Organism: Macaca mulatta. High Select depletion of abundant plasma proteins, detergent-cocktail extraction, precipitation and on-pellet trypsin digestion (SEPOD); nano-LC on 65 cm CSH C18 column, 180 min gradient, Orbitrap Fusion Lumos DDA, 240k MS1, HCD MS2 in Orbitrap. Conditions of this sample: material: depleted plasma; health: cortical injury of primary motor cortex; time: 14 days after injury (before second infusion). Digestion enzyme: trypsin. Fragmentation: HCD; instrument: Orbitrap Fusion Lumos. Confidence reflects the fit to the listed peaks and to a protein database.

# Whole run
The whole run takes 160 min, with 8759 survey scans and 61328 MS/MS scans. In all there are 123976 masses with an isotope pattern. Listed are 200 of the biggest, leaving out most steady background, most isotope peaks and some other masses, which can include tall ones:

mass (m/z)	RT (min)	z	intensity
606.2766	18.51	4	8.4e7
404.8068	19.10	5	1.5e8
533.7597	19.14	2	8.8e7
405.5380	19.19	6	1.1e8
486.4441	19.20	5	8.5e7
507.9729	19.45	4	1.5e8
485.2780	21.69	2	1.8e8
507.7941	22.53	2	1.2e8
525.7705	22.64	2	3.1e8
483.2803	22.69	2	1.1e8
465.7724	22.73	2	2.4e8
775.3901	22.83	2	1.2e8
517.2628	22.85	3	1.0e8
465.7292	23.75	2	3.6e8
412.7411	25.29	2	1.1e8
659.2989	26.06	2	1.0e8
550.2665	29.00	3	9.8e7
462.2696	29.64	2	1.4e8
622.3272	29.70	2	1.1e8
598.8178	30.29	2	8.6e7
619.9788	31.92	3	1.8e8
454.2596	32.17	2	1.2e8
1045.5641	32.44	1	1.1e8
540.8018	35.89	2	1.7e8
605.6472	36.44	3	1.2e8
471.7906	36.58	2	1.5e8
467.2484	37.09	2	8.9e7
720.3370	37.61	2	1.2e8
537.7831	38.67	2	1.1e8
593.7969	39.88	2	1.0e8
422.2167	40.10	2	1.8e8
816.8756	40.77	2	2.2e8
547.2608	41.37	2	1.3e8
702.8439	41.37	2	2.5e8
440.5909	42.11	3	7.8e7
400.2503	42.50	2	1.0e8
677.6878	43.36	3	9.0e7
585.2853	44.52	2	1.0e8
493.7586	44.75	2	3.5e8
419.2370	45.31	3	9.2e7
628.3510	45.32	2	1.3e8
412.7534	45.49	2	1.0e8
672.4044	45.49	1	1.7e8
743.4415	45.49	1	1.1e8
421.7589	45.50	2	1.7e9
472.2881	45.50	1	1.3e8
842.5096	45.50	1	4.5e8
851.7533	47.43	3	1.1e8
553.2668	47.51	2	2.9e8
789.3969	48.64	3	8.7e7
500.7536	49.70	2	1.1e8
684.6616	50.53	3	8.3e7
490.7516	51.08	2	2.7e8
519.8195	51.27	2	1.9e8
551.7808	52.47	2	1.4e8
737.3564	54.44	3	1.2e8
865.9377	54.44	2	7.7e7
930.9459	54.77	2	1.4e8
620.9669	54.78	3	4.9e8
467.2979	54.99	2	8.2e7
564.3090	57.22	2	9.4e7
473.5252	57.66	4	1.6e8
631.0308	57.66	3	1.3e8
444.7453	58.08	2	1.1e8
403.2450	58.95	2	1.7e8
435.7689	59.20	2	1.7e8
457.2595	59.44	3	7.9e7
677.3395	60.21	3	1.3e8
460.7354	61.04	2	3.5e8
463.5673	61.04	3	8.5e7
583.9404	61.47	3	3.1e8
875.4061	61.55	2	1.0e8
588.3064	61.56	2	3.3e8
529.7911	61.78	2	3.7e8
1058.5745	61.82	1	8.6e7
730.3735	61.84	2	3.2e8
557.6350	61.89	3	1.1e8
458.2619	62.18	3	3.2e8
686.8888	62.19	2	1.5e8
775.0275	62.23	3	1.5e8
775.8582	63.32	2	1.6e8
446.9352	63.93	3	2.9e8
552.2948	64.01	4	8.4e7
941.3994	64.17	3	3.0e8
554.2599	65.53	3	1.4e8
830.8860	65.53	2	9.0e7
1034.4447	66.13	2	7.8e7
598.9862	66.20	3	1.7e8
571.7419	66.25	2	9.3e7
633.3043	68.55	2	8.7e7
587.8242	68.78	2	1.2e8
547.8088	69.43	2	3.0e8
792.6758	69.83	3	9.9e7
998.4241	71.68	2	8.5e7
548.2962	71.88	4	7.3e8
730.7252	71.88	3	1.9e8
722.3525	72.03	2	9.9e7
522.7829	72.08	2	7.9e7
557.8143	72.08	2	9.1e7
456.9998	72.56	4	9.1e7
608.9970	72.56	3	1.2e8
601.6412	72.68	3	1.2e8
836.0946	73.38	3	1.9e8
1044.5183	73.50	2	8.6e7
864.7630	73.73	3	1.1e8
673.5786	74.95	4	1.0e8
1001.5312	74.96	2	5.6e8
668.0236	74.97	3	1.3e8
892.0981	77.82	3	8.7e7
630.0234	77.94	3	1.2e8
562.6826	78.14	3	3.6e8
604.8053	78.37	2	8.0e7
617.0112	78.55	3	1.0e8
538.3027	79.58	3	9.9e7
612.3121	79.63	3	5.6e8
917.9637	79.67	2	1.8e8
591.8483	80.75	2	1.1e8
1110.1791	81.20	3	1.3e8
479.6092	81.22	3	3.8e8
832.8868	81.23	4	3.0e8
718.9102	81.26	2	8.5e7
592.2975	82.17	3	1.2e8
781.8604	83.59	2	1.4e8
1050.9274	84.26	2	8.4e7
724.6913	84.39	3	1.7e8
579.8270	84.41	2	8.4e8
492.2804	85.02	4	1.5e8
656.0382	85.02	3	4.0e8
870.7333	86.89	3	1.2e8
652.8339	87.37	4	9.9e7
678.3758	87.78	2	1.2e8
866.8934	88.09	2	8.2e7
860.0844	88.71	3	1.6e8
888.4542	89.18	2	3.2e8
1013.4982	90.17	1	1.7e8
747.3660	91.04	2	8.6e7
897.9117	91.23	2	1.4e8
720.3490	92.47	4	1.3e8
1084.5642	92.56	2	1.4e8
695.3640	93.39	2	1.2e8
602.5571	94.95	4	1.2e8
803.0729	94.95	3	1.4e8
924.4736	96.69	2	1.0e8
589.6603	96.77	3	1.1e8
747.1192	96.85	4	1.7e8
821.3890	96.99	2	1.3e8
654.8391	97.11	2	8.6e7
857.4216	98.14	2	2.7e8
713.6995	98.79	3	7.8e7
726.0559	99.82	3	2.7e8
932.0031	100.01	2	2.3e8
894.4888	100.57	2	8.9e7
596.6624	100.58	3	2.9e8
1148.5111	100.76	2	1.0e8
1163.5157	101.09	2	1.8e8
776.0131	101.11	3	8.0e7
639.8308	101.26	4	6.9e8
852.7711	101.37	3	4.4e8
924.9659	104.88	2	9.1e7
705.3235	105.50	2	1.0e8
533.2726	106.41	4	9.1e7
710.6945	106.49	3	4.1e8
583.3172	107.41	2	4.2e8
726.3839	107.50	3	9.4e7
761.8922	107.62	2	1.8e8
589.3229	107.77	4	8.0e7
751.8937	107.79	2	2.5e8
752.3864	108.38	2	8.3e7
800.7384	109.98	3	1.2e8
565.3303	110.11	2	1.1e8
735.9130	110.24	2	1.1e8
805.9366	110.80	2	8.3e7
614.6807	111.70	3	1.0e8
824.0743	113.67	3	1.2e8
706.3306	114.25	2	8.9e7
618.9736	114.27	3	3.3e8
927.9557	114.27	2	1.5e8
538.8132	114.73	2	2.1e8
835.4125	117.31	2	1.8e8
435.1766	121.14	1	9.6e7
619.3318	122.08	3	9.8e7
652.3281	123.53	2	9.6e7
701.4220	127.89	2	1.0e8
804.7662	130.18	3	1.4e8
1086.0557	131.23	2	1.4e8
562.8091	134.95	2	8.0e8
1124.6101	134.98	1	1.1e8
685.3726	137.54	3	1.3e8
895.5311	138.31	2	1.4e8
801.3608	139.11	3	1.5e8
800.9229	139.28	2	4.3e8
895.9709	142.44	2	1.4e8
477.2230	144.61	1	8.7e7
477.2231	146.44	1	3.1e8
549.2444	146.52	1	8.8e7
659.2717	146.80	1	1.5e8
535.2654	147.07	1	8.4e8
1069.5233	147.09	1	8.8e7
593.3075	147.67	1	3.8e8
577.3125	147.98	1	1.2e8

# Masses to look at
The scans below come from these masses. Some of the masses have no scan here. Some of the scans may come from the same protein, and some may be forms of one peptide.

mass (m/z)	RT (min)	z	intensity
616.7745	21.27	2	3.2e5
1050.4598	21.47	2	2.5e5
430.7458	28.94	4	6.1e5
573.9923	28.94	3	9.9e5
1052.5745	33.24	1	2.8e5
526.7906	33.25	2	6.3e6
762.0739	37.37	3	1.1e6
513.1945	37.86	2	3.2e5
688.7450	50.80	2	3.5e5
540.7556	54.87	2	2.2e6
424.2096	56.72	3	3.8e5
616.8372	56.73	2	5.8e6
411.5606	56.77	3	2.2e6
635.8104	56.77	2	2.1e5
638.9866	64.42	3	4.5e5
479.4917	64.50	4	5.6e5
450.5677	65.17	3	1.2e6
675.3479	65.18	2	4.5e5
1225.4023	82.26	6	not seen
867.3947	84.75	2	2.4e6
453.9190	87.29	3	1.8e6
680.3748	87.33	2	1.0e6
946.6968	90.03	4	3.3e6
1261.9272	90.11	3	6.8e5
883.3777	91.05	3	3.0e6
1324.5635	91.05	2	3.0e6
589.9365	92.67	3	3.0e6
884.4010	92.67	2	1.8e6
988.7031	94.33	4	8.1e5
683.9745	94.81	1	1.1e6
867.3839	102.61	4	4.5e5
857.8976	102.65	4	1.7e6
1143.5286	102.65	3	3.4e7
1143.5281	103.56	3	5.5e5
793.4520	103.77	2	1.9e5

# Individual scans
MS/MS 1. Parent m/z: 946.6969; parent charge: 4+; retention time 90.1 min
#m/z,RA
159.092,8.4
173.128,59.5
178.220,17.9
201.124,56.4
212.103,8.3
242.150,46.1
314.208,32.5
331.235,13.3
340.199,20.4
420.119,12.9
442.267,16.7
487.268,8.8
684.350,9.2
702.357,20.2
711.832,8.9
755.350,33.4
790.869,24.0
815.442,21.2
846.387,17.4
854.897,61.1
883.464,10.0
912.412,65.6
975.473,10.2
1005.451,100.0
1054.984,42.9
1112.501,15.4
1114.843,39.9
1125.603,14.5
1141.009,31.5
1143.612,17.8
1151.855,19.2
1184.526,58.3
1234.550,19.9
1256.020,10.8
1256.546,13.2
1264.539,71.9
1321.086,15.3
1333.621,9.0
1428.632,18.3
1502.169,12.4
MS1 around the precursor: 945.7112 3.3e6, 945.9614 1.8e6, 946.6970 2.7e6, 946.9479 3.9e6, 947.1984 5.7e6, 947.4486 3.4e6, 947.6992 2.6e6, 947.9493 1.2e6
Shortlist:
1. SLLQPNKFGGTIC(cam)SGDVWDQASC(cam)SSSTPC(cam)IRQAR	99%
Annotation: y_12(2+) 711.832, y_13(2+) 755.350, y_14(2+) 790.869, y_15(2+) 854.897, y_16(2+) 912.412, y_17(2+) 1005.451, y_18(2+) 1054.984, y_19(2+) 1112.501, y_20(2+) 1141.009, y_21(2+) 1184.526, y_22(2+) 1264.539, y_23(2+) 1321.086, y_26(2+) 1428.632, y_27(2+) 1502.169, y_30(3+) 1114.843, b_2 201.124, b_3 314.208, b_4 442.267, b_11 1143.612, y_7-NH3 883.464, y_15-NH3(2+) 846.387, y_22-NH3(2+) 1256.020, b_11-H2O 1125.603, a_2 173.128, internal PN 212.103, internal LQ 242.150, internal PNK 340.199, internal C(cam)SGD 420.119, internal PNKF 487.268, W immonium 159.092

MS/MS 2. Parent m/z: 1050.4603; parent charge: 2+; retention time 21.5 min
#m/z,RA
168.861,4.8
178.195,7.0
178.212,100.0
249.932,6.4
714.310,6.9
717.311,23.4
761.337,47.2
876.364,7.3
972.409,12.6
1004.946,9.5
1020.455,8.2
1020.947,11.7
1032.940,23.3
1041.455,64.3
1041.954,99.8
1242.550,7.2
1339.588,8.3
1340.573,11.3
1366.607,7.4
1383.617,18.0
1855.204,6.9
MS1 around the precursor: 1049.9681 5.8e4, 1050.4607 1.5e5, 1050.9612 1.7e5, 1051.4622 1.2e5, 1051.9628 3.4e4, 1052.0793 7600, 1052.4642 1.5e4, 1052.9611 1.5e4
Shortlist:
1. RREC(cam)DNPAPQN(deam)GGASC(cam)PGR	60%
2. something unlisted	40%
Annotation: y_8 761.337, y_9 876.364, y_14 1383.617, y_18(2+) 972.409, b_5 717.311, b_11 1339.588, precursor-H2O(2+) 1041.455, precursor-NH3(2+) 1041.954

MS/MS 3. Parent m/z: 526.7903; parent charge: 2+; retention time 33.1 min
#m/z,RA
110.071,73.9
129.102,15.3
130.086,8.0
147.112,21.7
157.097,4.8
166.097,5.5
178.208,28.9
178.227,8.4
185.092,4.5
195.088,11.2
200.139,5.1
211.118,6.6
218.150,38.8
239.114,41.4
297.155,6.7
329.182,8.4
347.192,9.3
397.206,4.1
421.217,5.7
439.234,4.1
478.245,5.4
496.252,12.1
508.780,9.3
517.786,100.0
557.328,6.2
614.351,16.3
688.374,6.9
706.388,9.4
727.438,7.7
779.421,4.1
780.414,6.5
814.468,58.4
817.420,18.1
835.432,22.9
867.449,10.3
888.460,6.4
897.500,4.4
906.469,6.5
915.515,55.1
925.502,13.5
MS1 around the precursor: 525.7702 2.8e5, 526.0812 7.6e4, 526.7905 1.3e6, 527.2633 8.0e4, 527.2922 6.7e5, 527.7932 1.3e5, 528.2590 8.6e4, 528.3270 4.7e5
Shortlist:
1. HTSLGPLEAK	99%
Annotation: y_1 147.112, y_2 218.150, y_3 347.192, y_5 557.328, y_6 614.351, y_7 727.438, y_8 814.468, y_9 915.515, b_2 239.114, b_4 439.234, b_5 496.252, b_6(2+) 297.155, b_7 706.388, b_8 835.432, b_9 906.469, y_1-H2O 129.102, y_1-NH3 130.086, y_2-H2O 200.139, y_3-H2O 329.182, y_9-H2O 897.500, b_4-H2O 421.217, b_5-H2O 478.245, b_7-H2O 688.374, b_8-H2O 817.420, b_9-H2O 888.460, a_2 211.118, precursor-H2O(2+) 517.786, internal GPLE 397.206, H immonium 110.071

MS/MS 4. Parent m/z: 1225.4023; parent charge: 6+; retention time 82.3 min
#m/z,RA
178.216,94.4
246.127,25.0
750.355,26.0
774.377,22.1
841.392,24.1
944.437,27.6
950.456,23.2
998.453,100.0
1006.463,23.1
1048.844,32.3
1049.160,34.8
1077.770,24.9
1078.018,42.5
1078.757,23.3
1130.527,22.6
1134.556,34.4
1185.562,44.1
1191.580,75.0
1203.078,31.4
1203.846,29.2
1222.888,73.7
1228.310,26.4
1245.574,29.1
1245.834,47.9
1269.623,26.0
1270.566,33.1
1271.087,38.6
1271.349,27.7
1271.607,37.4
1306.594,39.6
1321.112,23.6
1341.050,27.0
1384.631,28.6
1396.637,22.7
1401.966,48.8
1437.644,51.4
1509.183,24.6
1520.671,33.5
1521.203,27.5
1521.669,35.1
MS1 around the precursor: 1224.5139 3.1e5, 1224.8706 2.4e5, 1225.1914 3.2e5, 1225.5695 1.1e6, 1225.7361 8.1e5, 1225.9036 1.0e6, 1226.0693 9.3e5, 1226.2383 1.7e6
Shortlist: unassigned

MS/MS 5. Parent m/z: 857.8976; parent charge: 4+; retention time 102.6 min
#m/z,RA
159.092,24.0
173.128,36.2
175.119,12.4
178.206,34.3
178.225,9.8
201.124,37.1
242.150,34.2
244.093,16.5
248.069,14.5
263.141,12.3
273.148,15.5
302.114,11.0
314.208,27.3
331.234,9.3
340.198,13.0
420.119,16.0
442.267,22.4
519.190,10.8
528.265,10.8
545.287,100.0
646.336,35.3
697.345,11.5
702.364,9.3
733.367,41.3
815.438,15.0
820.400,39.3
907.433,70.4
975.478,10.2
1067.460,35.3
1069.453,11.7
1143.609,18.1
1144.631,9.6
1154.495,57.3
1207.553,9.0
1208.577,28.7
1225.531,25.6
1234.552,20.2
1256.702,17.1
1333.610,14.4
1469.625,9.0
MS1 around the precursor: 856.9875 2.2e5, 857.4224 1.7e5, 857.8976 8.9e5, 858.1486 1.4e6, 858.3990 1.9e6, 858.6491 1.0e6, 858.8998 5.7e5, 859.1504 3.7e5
Compared with scan 1, this peptide measures about 355.20 Da lighter. Recurring here: scan 1's b_2, b_3, b_4 and b_11.
Shortlist:
1. SLLQPNKFGGTIC(cam)SGDVWDQASC(cam)SSSTPC(cam)IR	90%
Annotation: y_1 175.119, y_4 545.287, y_4(2+) 273.148, y_5 646.336, y_6 733.367, y_7 820.400, y_8 907.433, y_9 1067.460, y_10 1154.495, y_11 1225.531, b_2 201.124, b_3 314.208, b_4 442.267, b_11 1143.609, b_12 1256.702, y_4-NH3 528.265, a_2 173.128, internal LQ 242.150, internal DQ 244.093, internal C(cam)S 248.069, internal WD 302.114, internal PNK 340.198, internal C(cam)SGD 420.119, W immonium 159.092

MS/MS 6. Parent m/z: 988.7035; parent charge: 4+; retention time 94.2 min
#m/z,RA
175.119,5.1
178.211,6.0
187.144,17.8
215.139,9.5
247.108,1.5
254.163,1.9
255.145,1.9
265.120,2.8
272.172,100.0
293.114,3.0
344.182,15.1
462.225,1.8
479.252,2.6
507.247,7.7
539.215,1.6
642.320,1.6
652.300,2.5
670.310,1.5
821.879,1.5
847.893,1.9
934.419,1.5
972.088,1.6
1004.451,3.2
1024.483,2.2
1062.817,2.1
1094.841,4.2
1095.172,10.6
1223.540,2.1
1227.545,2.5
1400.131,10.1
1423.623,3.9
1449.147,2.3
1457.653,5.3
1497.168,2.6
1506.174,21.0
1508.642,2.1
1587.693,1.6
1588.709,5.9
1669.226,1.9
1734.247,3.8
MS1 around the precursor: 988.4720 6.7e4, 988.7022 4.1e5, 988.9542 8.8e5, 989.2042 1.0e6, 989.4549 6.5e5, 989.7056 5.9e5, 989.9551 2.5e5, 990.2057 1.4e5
Shortlist: unidentified

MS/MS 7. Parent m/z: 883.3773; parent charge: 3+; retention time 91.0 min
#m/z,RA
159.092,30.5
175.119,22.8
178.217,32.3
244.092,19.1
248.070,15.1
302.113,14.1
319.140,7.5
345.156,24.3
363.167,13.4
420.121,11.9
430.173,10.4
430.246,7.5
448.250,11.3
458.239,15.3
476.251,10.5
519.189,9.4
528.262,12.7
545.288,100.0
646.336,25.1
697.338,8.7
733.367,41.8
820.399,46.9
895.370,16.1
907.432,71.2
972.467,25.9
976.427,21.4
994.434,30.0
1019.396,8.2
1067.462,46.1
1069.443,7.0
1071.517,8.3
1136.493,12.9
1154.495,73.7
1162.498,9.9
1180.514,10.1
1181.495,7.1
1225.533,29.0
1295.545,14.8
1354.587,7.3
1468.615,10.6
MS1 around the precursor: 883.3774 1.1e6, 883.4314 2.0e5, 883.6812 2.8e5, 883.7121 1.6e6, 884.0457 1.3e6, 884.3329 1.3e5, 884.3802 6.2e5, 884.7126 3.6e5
Relative to scan 5, this peptide measures about 780.45 Da lighter. Shared peaks include scan 5's y_4, y_5, y_6, y_7, y_8, y_9, y_10 and y_11. Shifted by that mass: that scan's b_11 to 363.167 (b_4 here), b_12 to 476.251 (b_5 here).
Shortlist:
1. FGGTIC(cam)SGDVWDQASC(cam)SSSTPC(cam)IR	99%
Annotation: y_1 175.119, y_4 545.288, y_5 646.336, y_6 733.367, y_7 820.399, y_8 907.432, y_9 1067.462, y_10 1154.495, y_11 1225.533, y_13 1468.615, b_4 363.167, b_5 476.251, b_9 895.370, b_10 994.434, b_11 1180.514, b_12 1295.545, y_4-NH3 528.262, y_10-H2O 1136.493, b_4-H2O 345.156, b_5-H2O 458.239, b_10-H2O 976.427, b_11-H2O 1162.498, internal DQ 244.092, internal C(cam)S 248.070, internal WD 302.113, internal C(cam)SGD 420.121, internal WDQ 430.173, W immonium 159.092

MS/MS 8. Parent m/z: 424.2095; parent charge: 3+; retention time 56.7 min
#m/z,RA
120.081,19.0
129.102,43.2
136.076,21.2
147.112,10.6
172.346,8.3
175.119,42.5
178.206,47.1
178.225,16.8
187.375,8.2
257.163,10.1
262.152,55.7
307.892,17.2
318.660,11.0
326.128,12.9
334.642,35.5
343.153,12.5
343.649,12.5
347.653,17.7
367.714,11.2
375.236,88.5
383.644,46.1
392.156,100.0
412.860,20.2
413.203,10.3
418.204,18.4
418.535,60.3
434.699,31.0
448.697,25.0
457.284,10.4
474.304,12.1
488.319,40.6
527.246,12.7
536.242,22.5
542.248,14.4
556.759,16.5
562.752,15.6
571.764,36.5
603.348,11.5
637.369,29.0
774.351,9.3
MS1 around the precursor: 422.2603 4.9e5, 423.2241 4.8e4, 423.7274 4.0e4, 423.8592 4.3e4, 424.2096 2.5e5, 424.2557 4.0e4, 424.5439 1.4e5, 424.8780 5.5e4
Shortlist:
1. KAMAVEDIISR, carrying a calcium ion in place of two protons (+37.947 Da) at an undetermined site	90%
Annotation: y_1 175.119, y_2 262.152, y_3 375.236, y_4 488.319, y_5 603.348, y_9(2+) 536.242, y_10(2+) 571.764, b_6(2+) 334.642, b_7(2+) 392.156, b_8(2+) 448.697, b_6-NH3(2+) 326.128, b_7-NH3(2+) 383.644, precursor-H2O(3+) 418.204, precursor-NH3(3+) 418.535

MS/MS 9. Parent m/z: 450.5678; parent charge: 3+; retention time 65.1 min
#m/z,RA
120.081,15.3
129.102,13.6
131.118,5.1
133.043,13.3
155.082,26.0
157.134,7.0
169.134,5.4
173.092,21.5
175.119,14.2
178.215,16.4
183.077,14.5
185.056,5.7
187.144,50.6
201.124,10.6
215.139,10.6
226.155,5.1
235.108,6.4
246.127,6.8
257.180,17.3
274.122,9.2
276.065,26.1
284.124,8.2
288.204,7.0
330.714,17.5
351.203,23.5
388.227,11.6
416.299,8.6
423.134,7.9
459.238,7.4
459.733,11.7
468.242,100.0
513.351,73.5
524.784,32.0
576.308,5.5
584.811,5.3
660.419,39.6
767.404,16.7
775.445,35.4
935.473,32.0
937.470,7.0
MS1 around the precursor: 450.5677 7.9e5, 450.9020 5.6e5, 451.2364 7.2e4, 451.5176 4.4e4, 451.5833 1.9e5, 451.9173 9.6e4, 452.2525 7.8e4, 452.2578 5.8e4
Shortlist:
1. EATLC(cam)DFPKIR	99%
Annotation: y_1 175.119, y_2 288.204, y_3 416.299, y_4 513.351, y_4(2+) 257.180, y_5 660.419, y_5(2+) 330.714, y_6 775.445, y_6(2+) 388.227, y_7 935.473, y_7(2+) 468.242, y_8(2+) 524.784, y_7-H2O(2+) 459.238, y_7-NH3(2+) 459.733, b_2-H2O 183.077, b_3-H2O 284.124, a_2 173.092, internal TL-CO 187.144, internal TL 215.139, internal PK 226.155, internal LC(cam)-CO 246.127, internal LC(cam) 274.122, internal C(cam)D 276.065, internal C(cam)DF 423.134, F immonium 120.081, C(cam) immonium 133.043

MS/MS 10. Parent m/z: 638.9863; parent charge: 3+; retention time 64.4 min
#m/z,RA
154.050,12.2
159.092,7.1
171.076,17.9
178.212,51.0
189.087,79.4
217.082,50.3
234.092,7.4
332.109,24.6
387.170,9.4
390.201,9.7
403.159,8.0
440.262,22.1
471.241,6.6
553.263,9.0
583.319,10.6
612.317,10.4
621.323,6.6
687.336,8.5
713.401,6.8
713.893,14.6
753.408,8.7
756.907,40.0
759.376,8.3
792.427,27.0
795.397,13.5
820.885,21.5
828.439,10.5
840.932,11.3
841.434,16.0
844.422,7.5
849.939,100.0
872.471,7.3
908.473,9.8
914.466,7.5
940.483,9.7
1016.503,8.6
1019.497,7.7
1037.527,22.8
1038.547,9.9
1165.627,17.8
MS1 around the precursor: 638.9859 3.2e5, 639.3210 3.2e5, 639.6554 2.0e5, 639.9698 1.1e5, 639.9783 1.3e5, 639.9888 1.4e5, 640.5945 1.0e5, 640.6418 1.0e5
Shortlist:
1. SEDASFLKELNKYNEK	99%
Annotation: y_3 390.201, y_4 553.263, y_6 795.397, y_7 908.473, y_8 1037.527, y_9 1165.627, y_9(2+) 583.319, y_11(2+) 713.401, y_12(2+) 756.907, y_13(2+) 792.427, y_14(2+) 849.939, y_15(2+) 914.466, b_2 217.082, b_3 332.109, y_14-H2O(2+) 840.932, y_14-NH3(2+) 841.434, a_2 189.087

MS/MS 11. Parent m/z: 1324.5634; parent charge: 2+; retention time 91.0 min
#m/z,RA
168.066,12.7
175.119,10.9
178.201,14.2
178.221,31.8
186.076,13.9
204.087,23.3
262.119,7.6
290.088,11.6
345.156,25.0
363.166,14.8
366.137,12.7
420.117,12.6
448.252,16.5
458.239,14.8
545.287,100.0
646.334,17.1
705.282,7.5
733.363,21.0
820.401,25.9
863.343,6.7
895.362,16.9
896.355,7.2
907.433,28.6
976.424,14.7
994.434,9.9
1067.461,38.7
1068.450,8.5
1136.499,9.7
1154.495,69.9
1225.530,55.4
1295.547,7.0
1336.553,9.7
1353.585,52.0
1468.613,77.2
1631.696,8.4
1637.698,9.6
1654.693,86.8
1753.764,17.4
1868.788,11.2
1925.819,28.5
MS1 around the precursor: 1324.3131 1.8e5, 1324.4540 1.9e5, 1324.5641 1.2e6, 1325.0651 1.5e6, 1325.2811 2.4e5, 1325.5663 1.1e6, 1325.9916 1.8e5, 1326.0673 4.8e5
The same neutral mass as scan 7, in a different charge state and at about the same time. Recurring here: scan 7's y_5, y_6, y_7, y_8, y_9, y_10, y_11 and y_13.
Shortlist:
1. FGGTIC(cam)SGDVWDQASC(cam)SSSTPC(cam)IR	99%
Annotation: y_1 175.119, y_4 545.287, y_5 646.334, y_6 733.363, y_7 820.401, y_8 907.433, y_9 1067.461, y_10 1154.495, y_11 1225.530, y_12 1353.585, y_13 1468.613, y_14 1654.693, y_15 1753.764, y_16 1868.788, y_17 1925.819, b_3 262.119, b_4 363.166, b_9 895.362, b_10 994.434, b_12 1295.547, y_12-NH3 1336.553, b_4-H2O 345.156, b_5-H2O 458.239, b_10-H2O 976.424, internal C(cam)SGD 420.117

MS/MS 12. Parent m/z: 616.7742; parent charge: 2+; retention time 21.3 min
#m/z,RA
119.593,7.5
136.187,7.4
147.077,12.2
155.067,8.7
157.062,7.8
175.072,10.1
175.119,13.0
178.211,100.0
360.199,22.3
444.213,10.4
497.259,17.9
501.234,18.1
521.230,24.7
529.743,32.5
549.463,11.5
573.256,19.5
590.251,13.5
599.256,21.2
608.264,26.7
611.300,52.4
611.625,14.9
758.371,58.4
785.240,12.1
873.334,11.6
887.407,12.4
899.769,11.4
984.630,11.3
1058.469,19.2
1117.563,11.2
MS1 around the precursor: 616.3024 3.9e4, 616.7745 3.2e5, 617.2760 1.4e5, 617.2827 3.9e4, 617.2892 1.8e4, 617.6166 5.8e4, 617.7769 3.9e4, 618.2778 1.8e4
Shortlist:
1. SSGNEFNHNAR	99%
Annotation: y_1 175.119, y_3 360.199, y_4 497.259, y_5 611.300, y_6 758.371, y_7 887.407, y_7(2+) 444.213, y_8(2+) 501.234, y_9 1058.469, y_9(2+) 529.743, y_10(2+) 573.256, b_2 175.072, b_8 873.334, y_9-NH3(2+) 521.230, b_2-H2O 157.062, a_2 147.077, precursor-NH3(2+) 608.264

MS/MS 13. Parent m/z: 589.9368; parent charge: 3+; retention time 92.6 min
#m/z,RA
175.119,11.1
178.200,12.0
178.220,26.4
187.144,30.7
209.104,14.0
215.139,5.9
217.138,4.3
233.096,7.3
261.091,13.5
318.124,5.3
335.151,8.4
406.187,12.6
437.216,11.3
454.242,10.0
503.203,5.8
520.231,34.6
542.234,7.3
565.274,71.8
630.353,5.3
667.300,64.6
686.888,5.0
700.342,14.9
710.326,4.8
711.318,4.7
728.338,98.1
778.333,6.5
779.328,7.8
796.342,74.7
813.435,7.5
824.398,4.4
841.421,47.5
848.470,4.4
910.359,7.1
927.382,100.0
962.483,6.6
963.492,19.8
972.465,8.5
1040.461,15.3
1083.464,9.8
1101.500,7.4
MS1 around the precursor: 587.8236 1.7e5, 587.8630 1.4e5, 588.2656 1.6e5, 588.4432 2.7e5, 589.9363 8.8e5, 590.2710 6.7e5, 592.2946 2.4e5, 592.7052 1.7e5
Shortlist:
1. HALDQYLMEFNAC(cam)R	99%
Annotation: y_1 175.119, y_2 335.151, y_3 406.187, y_4 520.231, y_5 667.300, y_6 796.342, y_7 927.382, y_8 1040.461, b_2 209.104, b_4 437.216, b_5 565.274, b_6 728.338, b_7 841.421, b_8 972.465, b_9 1101.500, y_2-NH3 318.124, y_4-NH3 503.203, y_6-H2O 778.333, y_7-NH3 910.359, b_6-H2O 710.326, b_6-NH3 711.318, b_7-NH3 824.398, a_6 700.342, internal ME-CO 233.096, internal ME 261.091

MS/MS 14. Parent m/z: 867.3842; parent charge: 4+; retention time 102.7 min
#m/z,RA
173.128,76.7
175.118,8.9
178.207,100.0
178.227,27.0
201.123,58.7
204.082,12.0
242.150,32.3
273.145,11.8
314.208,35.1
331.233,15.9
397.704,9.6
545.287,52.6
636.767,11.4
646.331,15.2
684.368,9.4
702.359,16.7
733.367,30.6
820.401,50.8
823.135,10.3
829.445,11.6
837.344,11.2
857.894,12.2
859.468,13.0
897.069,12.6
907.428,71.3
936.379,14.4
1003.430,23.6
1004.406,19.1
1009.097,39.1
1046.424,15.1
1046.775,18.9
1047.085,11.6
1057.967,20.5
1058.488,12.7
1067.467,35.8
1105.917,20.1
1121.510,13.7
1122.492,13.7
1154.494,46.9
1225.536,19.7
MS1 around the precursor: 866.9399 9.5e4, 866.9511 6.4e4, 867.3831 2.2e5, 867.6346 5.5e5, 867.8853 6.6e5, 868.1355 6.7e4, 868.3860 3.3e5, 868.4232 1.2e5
Shortlist:
1. SLLQPNKFGGTIC(cam)SGDVWDQASC(cam)SSSTPC(cam)IR, carrying a calcium ion in place of two protons (+37.947 Da) at an undetermined site	40%
2. something unlisted	60%
Annotation: y_1 175.118, y_4 545.287, y_4(2+) 273.145, y_5 646.331, y_6 733.367, y_7 820.401, y_8 907.428, y_9 1067.467, y_10 1154.494, y_11 1225.536, y_19(2+) 1105.917, y_27(3+) 1009.097, b_2 201.123, b_3 314.208, b_20(2+) 1121.510, a_2 173.128, internal LQ 242.150

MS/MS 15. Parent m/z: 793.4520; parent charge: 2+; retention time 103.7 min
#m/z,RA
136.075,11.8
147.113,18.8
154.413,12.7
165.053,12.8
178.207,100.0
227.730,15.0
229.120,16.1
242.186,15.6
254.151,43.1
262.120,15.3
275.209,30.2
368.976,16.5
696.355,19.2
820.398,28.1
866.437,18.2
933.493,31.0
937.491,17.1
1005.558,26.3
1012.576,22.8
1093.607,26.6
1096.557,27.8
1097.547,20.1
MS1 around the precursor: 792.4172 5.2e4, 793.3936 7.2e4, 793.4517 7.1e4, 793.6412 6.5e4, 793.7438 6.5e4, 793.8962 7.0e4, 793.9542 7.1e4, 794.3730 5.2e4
Shortlist:
1. (pyro)-QLVEKDLQNFLKK	90%
Annotation: y_1 147.113, y_2 275.209, y_8 1005.558, b_6 696.355, b_8 937.491

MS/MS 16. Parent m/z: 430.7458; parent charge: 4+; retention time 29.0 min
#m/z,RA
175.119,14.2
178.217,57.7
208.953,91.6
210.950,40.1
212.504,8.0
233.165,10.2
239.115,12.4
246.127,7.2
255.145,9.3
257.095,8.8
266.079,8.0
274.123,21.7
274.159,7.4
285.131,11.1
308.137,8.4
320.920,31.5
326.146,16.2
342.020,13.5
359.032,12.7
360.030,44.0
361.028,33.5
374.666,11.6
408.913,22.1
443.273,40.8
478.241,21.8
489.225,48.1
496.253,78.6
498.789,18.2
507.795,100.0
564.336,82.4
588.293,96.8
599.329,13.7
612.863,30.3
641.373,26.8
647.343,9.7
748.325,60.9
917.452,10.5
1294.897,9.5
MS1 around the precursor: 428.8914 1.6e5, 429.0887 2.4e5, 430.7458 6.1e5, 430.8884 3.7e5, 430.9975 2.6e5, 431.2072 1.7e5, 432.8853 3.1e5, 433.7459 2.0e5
Shortlist:
1. HTSLGPLEAKRQNLR	99%
Annotation: y_1 175.119, y_7(2+) 443.273, y_8(2+) 507.795, y_9(2+) 564.336, y_10(2+) 612.863, y_10(3+) 408.913, y_11(2+) 641.373, b_2 239.115, b_3 326.146, b_5 496.253, y_8-H2O(2+) 498.789, b_3-H2O 308.137, b_5-H2O 478.241

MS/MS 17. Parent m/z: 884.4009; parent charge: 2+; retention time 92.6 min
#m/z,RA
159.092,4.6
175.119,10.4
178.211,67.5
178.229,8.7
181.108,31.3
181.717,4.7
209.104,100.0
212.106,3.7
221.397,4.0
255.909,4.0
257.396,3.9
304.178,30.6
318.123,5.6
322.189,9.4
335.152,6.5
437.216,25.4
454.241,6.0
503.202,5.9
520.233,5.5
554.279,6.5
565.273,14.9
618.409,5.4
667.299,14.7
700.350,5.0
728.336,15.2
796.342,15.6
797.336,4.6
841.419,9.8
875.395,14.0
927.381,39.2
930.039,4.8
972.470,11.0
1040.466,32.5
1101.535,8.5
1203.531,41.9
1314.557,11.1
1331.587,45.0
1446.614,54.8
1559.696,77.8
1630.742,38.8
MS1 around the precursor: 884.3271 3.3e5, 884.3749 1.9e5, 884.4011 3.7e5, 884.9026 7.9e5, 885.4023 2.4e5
Same neutral mass as scan 13, in a different charge state and at about the same time. Shared peaks include that scan's b_8, y_1, y_2, y_4, y_5, y_6, y_7 and y_8.
Shortlist:
1. HALDQYLMEFNAC(cam)R	99%
Annotation: y_1 175.119, y_2 335.152, y_4 520.233, y_5 667.299, y_6 796.342, y_7 927.381, y_8 1040.466, y_9 1203.531, y_10 1331.587, y_11 1446.614, y_12 1559.696, y_13 1630.742, b_2 209.104, b_3 322.189, b_4 437.216, b_5 565.273, b_6 728.336, b_7 841.419, b_8 972.470, y_2-NH3 318.123, y_4-NH3 503.202, y_10-NH3 1314.557, b_3-H2O 304.178, a_2 181.108, precursor-H2O(2+) 875.395

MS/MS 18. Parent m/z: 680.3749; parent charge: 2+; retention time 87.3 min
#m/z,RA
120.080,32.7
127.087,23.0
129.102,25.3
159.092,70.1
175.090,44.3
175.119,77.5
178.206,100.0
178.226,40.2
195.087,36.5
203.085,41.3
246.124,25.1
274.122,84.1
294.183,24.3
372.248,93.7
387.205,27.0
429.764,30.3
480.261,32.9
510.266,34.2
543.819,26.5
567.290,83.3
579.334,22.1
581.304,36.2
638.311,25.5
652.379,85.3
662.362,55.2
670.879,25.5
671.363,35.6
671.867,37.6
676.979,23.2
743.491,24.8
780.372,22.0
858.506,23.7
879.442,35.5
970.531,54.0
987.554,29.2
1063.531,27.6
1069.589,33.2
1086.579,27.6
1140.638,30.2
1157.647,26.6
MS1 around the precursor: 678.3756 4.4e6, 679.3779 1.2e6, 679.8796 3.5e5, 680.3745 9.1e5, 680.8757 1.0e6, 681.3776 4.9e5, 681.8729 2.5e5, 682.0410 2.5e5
Shortlist:
1. AMAVEDIISRVR	99%
Annotation: y_1 175.119, y_6 743.491, y_6(2+) 372.248, y_7 858.506, y_7(2+) 429.764, y_8 987.554, y_9(2+) 543.819, y_10 1157.647, y_10(2+) 579.334, b_2 203.085, b_3 274.122, b_10 1086.579, y_8-NH3 970.531, y_9-NH3 1069.589, y_10-NH3 1140.638, a_2 175.090, a_3 246.124, precursor-H2O(2+) 671.363, precursor-NH3(2+) 671.867

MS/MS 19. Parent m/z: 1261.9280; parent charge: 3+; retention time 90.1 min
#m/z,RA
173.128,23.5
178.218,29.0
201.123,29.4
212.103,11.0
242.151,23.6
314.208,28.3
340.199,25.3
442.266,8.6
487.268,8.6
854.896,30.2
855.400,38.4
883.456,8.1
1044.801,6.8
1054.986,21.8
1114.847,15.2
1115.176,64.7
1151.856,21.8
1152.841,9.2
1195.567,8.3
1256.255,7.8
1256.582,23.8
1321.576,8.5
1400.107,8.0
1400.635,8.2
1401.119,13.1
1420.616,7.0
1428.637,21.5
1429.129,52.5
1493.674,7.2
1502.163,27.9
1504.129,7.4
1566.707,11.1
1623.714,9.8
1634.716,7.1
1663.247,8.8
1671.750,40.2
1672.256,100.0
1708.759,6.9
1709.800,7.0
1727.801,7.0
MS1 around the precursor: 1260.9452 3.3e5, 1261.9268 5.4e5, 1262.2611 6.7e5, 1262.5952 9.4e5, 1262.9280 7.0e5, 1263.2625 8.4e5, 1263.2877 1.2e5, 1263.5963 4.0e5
The same neutral mass as scan 1, in a different charge state and at about the same time. Shared peaks include scan 1's b_2, b_3, b_4, y_15(2+), y_18(2+), y_26(2+) and y_27(2+).
Shortlist:
1. SLLQPNKFGGTIC(cam)SGDVWDQASC(cam)SSSTPC(cam)IRQAR	60%
2. something unlisted	40%
Annotation: y_15(2+) 854.896, y_18(2+) 1054.986, y_25(2+) 1400.107, y_26(2+) 1428.637, y_27(2+) 1502.163, y_30(2+) 1671.750, b_2 201.123, b_3 314.208, b_4 442.266, y_7-NH3 883.456, y_30-NH3(2+) 1663.247, a_2 173.128, precursor-NH3(3+) 1256.255, internal PNK 340.199, internal PNKF 487.268, y_15(2+) 13C 855.400, precursor-NH3(3+) 13C 1256.582, y_26(2+) 13C 1429.129, y_30(2+) 13C 1672.256

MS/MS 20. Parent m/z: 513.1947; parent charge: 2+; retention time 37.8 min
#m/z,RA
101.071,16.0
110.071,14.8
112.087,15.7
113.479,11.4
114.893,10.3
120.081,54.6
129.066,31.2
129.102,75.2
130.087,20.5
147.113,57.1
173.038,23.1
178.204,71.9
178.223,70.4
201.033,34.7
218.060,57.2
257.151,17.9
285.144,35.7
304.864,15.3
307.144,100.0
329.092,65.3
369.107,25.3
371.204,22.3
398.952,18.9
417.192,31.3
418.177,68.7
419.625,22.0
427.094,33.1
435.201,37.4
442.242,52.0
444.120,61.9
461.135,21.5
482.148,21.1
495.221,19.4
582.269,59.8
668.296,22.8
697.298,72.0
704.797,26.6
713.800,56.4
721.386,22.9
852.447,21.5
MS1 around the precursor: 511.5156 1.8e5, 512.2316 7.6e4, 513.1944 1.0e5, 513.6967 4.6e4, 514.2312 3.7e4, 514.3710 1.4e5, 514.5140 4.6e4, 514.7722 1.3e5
Shortlist:
1. C(pyrocam)GQDFQC(cam)K	75%
2. something unlisted	25%
Annotation: y_1 147.113, y_2 307.144, y_3 435.201, y_4 582.269, y_5 697.298, b_2 201.033, b_3 329.092, b_4 444.120, y_1-H2O 129.102, y_1-NH3 130.087, y_3-H2O 417.192, y_3-NH3 418.177, b_4-NH3 427.094, a_2 173.038, Q immonium 101.071, F immonium 120.081

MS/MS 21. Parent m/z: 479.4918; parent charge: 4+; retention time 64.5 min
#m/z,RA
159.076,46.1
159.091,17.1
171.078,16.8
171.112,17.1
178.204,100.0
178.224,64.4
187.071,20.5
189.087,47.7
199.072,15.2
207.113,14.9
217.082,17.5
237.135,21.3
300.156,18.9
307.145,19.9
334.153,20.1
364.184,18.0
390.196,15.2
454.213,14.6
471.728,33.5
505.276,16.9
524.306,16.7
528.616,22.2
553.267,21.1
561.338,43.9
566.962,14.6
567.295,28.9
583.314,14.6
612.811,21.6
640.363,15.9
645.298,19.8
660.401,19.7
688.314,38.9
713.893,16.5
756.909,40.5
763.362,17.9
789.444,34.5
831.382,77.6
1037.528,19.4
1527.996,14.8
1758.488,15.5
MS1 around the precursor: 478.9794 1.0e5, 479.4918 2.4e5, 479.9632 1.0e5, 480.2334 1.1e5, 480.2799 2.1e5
The same neutral mass as scan 10, in a different charge state and at about the same time. Recurring here: that scan's b_2, y_3, y_4, y_8, y_9(2+) and y_12(2+).
Shortlist:
1. SEDASFLKELNKYNEK	90%
Annotation: y_3 390.196, y_4 553.267, y_8 1037.528, y_9(2+) 583.314, y_12(2+) 756.909, y_13(3+) 528.616, y_14(3+) 566.962, b_2 217.082, b_2-H2O 199.072, a_2 189.087, y_14(3+) 13C 567.295
Looks chimeric with: GLEVTITAR (2+), giving b_2 171.112, b_3 300.156, y_5 561.338, y_6 660.401, y_7 789.444

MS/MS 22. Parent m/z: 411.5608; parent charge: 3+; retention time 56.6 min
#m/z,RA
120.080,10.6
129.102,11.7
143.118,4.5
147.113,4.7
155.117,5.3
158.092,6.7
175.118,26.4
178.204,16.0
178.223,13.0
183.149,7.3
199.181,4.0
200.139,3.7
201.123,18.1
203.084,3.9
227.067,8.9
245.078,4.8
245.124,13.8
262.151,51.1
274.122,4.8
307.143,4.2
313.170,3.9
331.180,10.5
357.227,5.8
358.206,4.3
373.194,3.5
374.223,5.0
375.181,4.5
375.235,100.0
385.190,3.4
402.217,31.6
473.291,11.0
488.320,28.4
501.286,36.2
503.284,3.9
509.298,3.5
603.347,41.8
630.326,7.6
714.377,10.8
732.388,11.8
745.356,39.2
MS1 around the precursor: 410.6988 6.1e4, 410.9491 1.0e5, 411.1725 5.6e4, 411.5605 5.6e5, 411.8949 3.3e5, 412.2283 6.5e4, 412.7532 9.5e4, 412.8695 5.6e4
Against scan 8, the neutral mass is about 37.95 Da lighter. Recurring here: that scan's y_1, y_2, y_3, y_4 and y_5.
Shortlist:
1. KAMAVEDIISR	99%
Annotation: y_1 175.118, y_2 262.151, y_3 375.235, y_4 488.320, y_5 603.347, y_6 732.388, b_2 200.139, b_3 331.180, b_4 402.217, b_5 501.286, b_6 630.326, b_7 745.356, y_1-NH3 158.092, y_2-NH3 245.124, y_3-H2O 357.227, y_3-NH3 358.206, y_6-H2O 714.377, b_3-H2O 313.170, b_4-NH3 385.190, a_4 374.223, a_5 473.291, internal IS 201.123, internal AM 203.084, internal ED-H2O 227.067, internal ED 245.078, internal AMA 274.122, internal AMAV 373.194

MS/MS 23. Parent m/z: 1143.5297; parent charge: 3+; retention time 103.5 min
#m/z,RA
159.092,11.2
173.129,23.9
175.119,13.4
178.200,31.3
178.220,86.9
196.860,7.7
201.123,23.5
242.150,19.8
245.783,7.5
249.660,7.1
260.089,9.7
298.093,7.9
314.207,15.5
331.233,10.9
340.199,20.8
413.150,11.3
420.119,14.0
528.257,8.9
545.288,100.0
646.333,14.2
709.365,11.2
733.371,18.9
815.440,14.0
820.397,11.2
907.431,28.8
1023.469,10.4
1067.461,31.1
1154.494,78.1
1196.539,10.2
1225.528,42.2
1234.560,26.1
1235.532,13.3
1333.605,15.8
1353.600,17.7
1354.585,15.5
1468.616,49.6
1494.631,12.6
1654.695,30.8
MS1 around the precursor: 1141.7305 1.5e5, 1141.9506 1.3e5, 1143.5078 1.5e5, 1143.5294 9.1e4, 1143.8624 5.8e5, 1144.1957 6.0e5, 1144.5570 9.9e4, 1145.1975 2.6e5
Same neutral mass as scan 5, in a different charge state. Recurring here: that scan's y_4, y_5, y_6, y_7, y_8, y_9, y_10 and y_11.
Shortlist:
1. SLLQPNKFGGTIC(cam)SGDVWDQASC(cam)SSSTPC(cam)IR	90%
Annotation: y_1 175.119, y_4 545.288, y_5 646.333, y_6 733.371, y_7 820.397, y_8 907.431, y_9 1067.461, y_10 1154.494, y_11 1225.528, y_12 1353.600, y_13 1468.616, y_14 1654.695, b_2 201.123, b_3 314.207, y_4-NH3 528.257, a_2 173.129, internal LQ 242.150, internal SGD 260.089, internal PNK 340.199, internal C(cam)SGD 420.119, W immonium 159.092

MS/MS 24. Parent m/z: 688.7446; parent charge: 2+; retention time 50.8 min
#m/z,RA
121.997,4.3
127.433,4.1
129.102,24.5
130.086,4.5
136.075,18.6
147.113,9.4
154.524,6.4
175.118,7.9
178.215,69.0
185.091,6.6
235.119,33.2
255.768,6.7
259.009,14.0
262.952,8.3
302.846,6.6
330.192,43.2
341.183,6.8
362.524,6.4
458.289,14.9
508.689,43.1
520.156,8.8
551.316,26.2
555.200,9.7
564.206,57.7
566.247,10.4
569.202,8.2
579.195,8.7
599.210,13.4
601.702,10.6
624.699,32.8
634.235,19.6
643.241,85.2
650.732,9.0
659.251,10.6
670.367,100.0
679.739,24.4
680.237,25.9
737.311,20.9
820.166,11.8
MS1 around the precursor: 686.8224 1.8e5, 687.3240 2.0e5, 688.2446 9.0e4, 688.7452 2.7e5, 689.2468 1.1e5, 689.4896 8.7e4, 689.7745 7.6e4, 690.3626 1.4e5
Shortlist: none found

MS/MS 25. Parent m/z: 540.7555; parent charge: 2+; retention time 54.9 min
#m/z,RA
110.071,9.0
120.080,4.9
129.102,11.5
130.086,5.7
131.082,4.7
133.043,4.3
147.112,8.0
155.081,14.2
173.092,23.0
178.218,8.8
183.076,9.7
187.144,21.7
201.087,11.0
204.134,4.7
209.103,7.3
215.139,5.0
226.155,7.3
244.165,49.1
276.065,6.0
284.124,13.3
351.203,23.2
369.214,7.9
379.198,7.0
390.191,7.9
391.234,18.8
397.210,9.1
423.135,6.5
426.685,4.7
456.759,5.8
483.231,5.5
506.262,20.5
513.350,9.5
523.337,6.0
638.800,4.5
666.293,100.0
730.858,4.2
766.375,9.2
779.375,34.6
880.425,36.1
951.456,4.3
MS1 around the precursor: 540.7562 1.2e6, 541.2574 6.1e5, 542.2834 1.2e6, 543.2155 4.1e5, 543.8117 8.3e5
Relative to scan 9, the neutral mass is about 269.19 Da lighter. Moved by the same mass: that scan's y_3 to 147.112 (y_1 here), y_4 to 244.165 (y_2 here), y_5 to 391.234 (y_3 here), y_6 to 506.262 (y_4 here), y_7 to 666.293 (y_5 here).
Shortlist:
1. EATLC(cam)DFPK	99%
Annotation: y_1 147.112, y_2 244.165, y_3 391.234, y_4 506.262, y_5 666.293, y_6 779.375, y_6(2+) 390.191, y_7 880.425, y_8 951.456, b_2 201.087, y_1-H2O 129.102, y_1-NH3 130.086, y_2-H2O 226.155, b_2-H2O 183.076, b_3-H2O 284.124, b_4-H2O 397.210, a_2 173.092, internal TL-CO 187.144, internal TL 215.139, internal C(cam)D 276.065, internal C(cam)DF 423.135, F immonium 120.080, C(cam) immonium 133.043

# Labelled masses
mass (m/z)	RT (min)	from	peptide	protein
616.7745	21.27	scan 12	SSGNEFNHNAR	CFHR2
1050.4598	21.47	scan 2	RREC(cam)DNPAPQN(deam)GGASC(cam)PGR (uncertain)	MACPF domain-containing protein (G7MH96), if the peptide is right
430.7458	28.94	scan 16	HTSLGPLEAKRQNLR	MACPF domain-containing protein (G7MH96)
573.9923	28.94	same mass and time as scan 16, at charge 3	HTSLGPLEAKRQNLR	MACPF domain-containing protein (G7MH96)
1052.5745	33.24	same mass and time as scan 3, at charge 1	HTSLGPLEAK	MACPF domain-containing protein (G7MH96)
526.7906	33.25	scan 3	HTSLGPLEAK	MACPF domain-containing protein (G7MH96)
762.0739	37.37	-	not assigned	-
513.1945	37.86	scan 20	C(pyrocam)GQDFQC(cam)K (uncertain)	MACPF domain-containing protein (G7MH96), if the peptide is right
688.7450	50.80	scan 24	not assigned	-
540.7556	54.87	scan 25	EATLC(cam)DFPK	CFHR2
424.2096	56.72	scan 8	KAMAVEDIISR plus a calcium ion in place of two protons (+37.947 Da), site not determined	MACPF domain-containing protein (G7MH96)
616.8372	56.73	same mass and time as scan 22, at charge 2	KAMAVEDIISR	MACPF domain-containing protein (G7MH96)
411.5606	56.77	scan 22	KAMAVEDIISR	MACPF domain-containing protein (G7MH96)
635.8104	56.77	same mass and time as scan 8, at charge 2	KAMAVEDIISR + a calcium ion in place of two protons (+37.947 Da) (site open)	MACPF domain-containing protein (G7MH96)
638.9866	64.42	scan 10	SEDASFLKELNKYNEK	MACPF domain-containing protein (G7MH96)
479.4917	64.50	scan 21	SEDASFLKELNKYNEK	MACPF domain-containing protein (G7MH96)
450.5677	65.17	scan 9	EATLC(cam)DFPKIR	CFHR2
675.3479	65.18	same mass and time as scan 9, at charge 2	EATLC(cam)DFPKIR	CFHR2
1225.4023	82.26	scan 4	not assigned	-
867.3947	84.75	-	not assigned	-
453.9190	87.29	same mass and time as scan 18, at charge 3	AMAVEDIISRVR	MACPF domain-containing protein (G7MH96)
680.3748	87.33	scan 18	AMAVEDIISRVR	MACPF domain-containing protein (G7MH96)
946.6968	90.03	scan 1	SLLQPNKFGGTIC(cam)SGDVWDQASC(cam)SSSTPC(cam)IRQAR	MACPF domain-containing protein (G7MH96)
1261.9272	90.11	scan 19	SLLQPNKFGGTIC(cam)SGDVWDQASC(cam)SSSTPC(cam)IRQAR (uncertain)	MACPF domain-containing protein (G7MH96), if the peptide is right
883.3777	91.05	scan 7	FGGTIC(cam)SGDVWDQASC(cam)SSSTPC(cam)IR	MACPF domain-containing protein (G7MH96)
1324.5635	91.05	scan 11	FGGTIC(cam)SGDVWDQASC(cam)SSSTPC(cam)IR	MACPF domain-containing protein (G7MH96)
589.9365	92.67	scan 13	HALDQYLMEFNAC(cam)R	MACPF domain-containing protein (G7MH96)
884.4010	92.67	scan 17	HALDQYLMEFNAC(cam)R	MACPF domain-containing protein (G7MH96)
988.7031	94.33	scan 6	not assigned	-
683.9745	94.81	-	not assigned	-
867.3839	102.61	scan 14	SLLQPNKFGGTIC(cam)SGDVWDQASC(cam)SSSTPC(cam)IR + a calcium ion in place of two protons (+37.947 Da) (site open) (only a guess)	MACPF domain-containing protein (G7MH96), if the peptide is right
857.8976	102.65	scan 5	SLLQPNKFGGTIC(cam)SGDVWDQASC(cam)SSSTPC(cam)IR	MACPF domain-containing protein (G7MH96)
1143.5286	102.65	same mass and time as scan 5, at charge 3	SLLQPNKFGGTIC(cam)SGDVWDQASC(cam)SSSTPC(cam)IR	MACPF domain-containing protein (G7MH96)
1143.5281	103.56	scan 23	SLLQPNKFGGTIC(cam)SGDVWDQASC(cam)SSSTPC(cam)IR	MACPF domain-containing protein (G7MH96)
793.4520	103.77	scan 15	(pyro)-QLVEKDLQNFLKK	S100A9

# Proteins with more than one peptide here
- Scans 1, 3, 5, 7, 8, 10, 11, 13, 16, 17, 18, 21, 22 and 23: 9 peptides of MACPF domain-containing protein (EGK_00816, G7MH96). These scans cover residues 62-95, 270-285, 412-424 and 470-498 of its 584 residues. Scans 2, 14, 19 and 20 may belong here too.
- Scans 9, 12 and 25: 3 peptides of Complement factor H related 5 (CFHR2, F7AIJ9). These scans cover residues 19-29 and 344-354 of its 577 residues.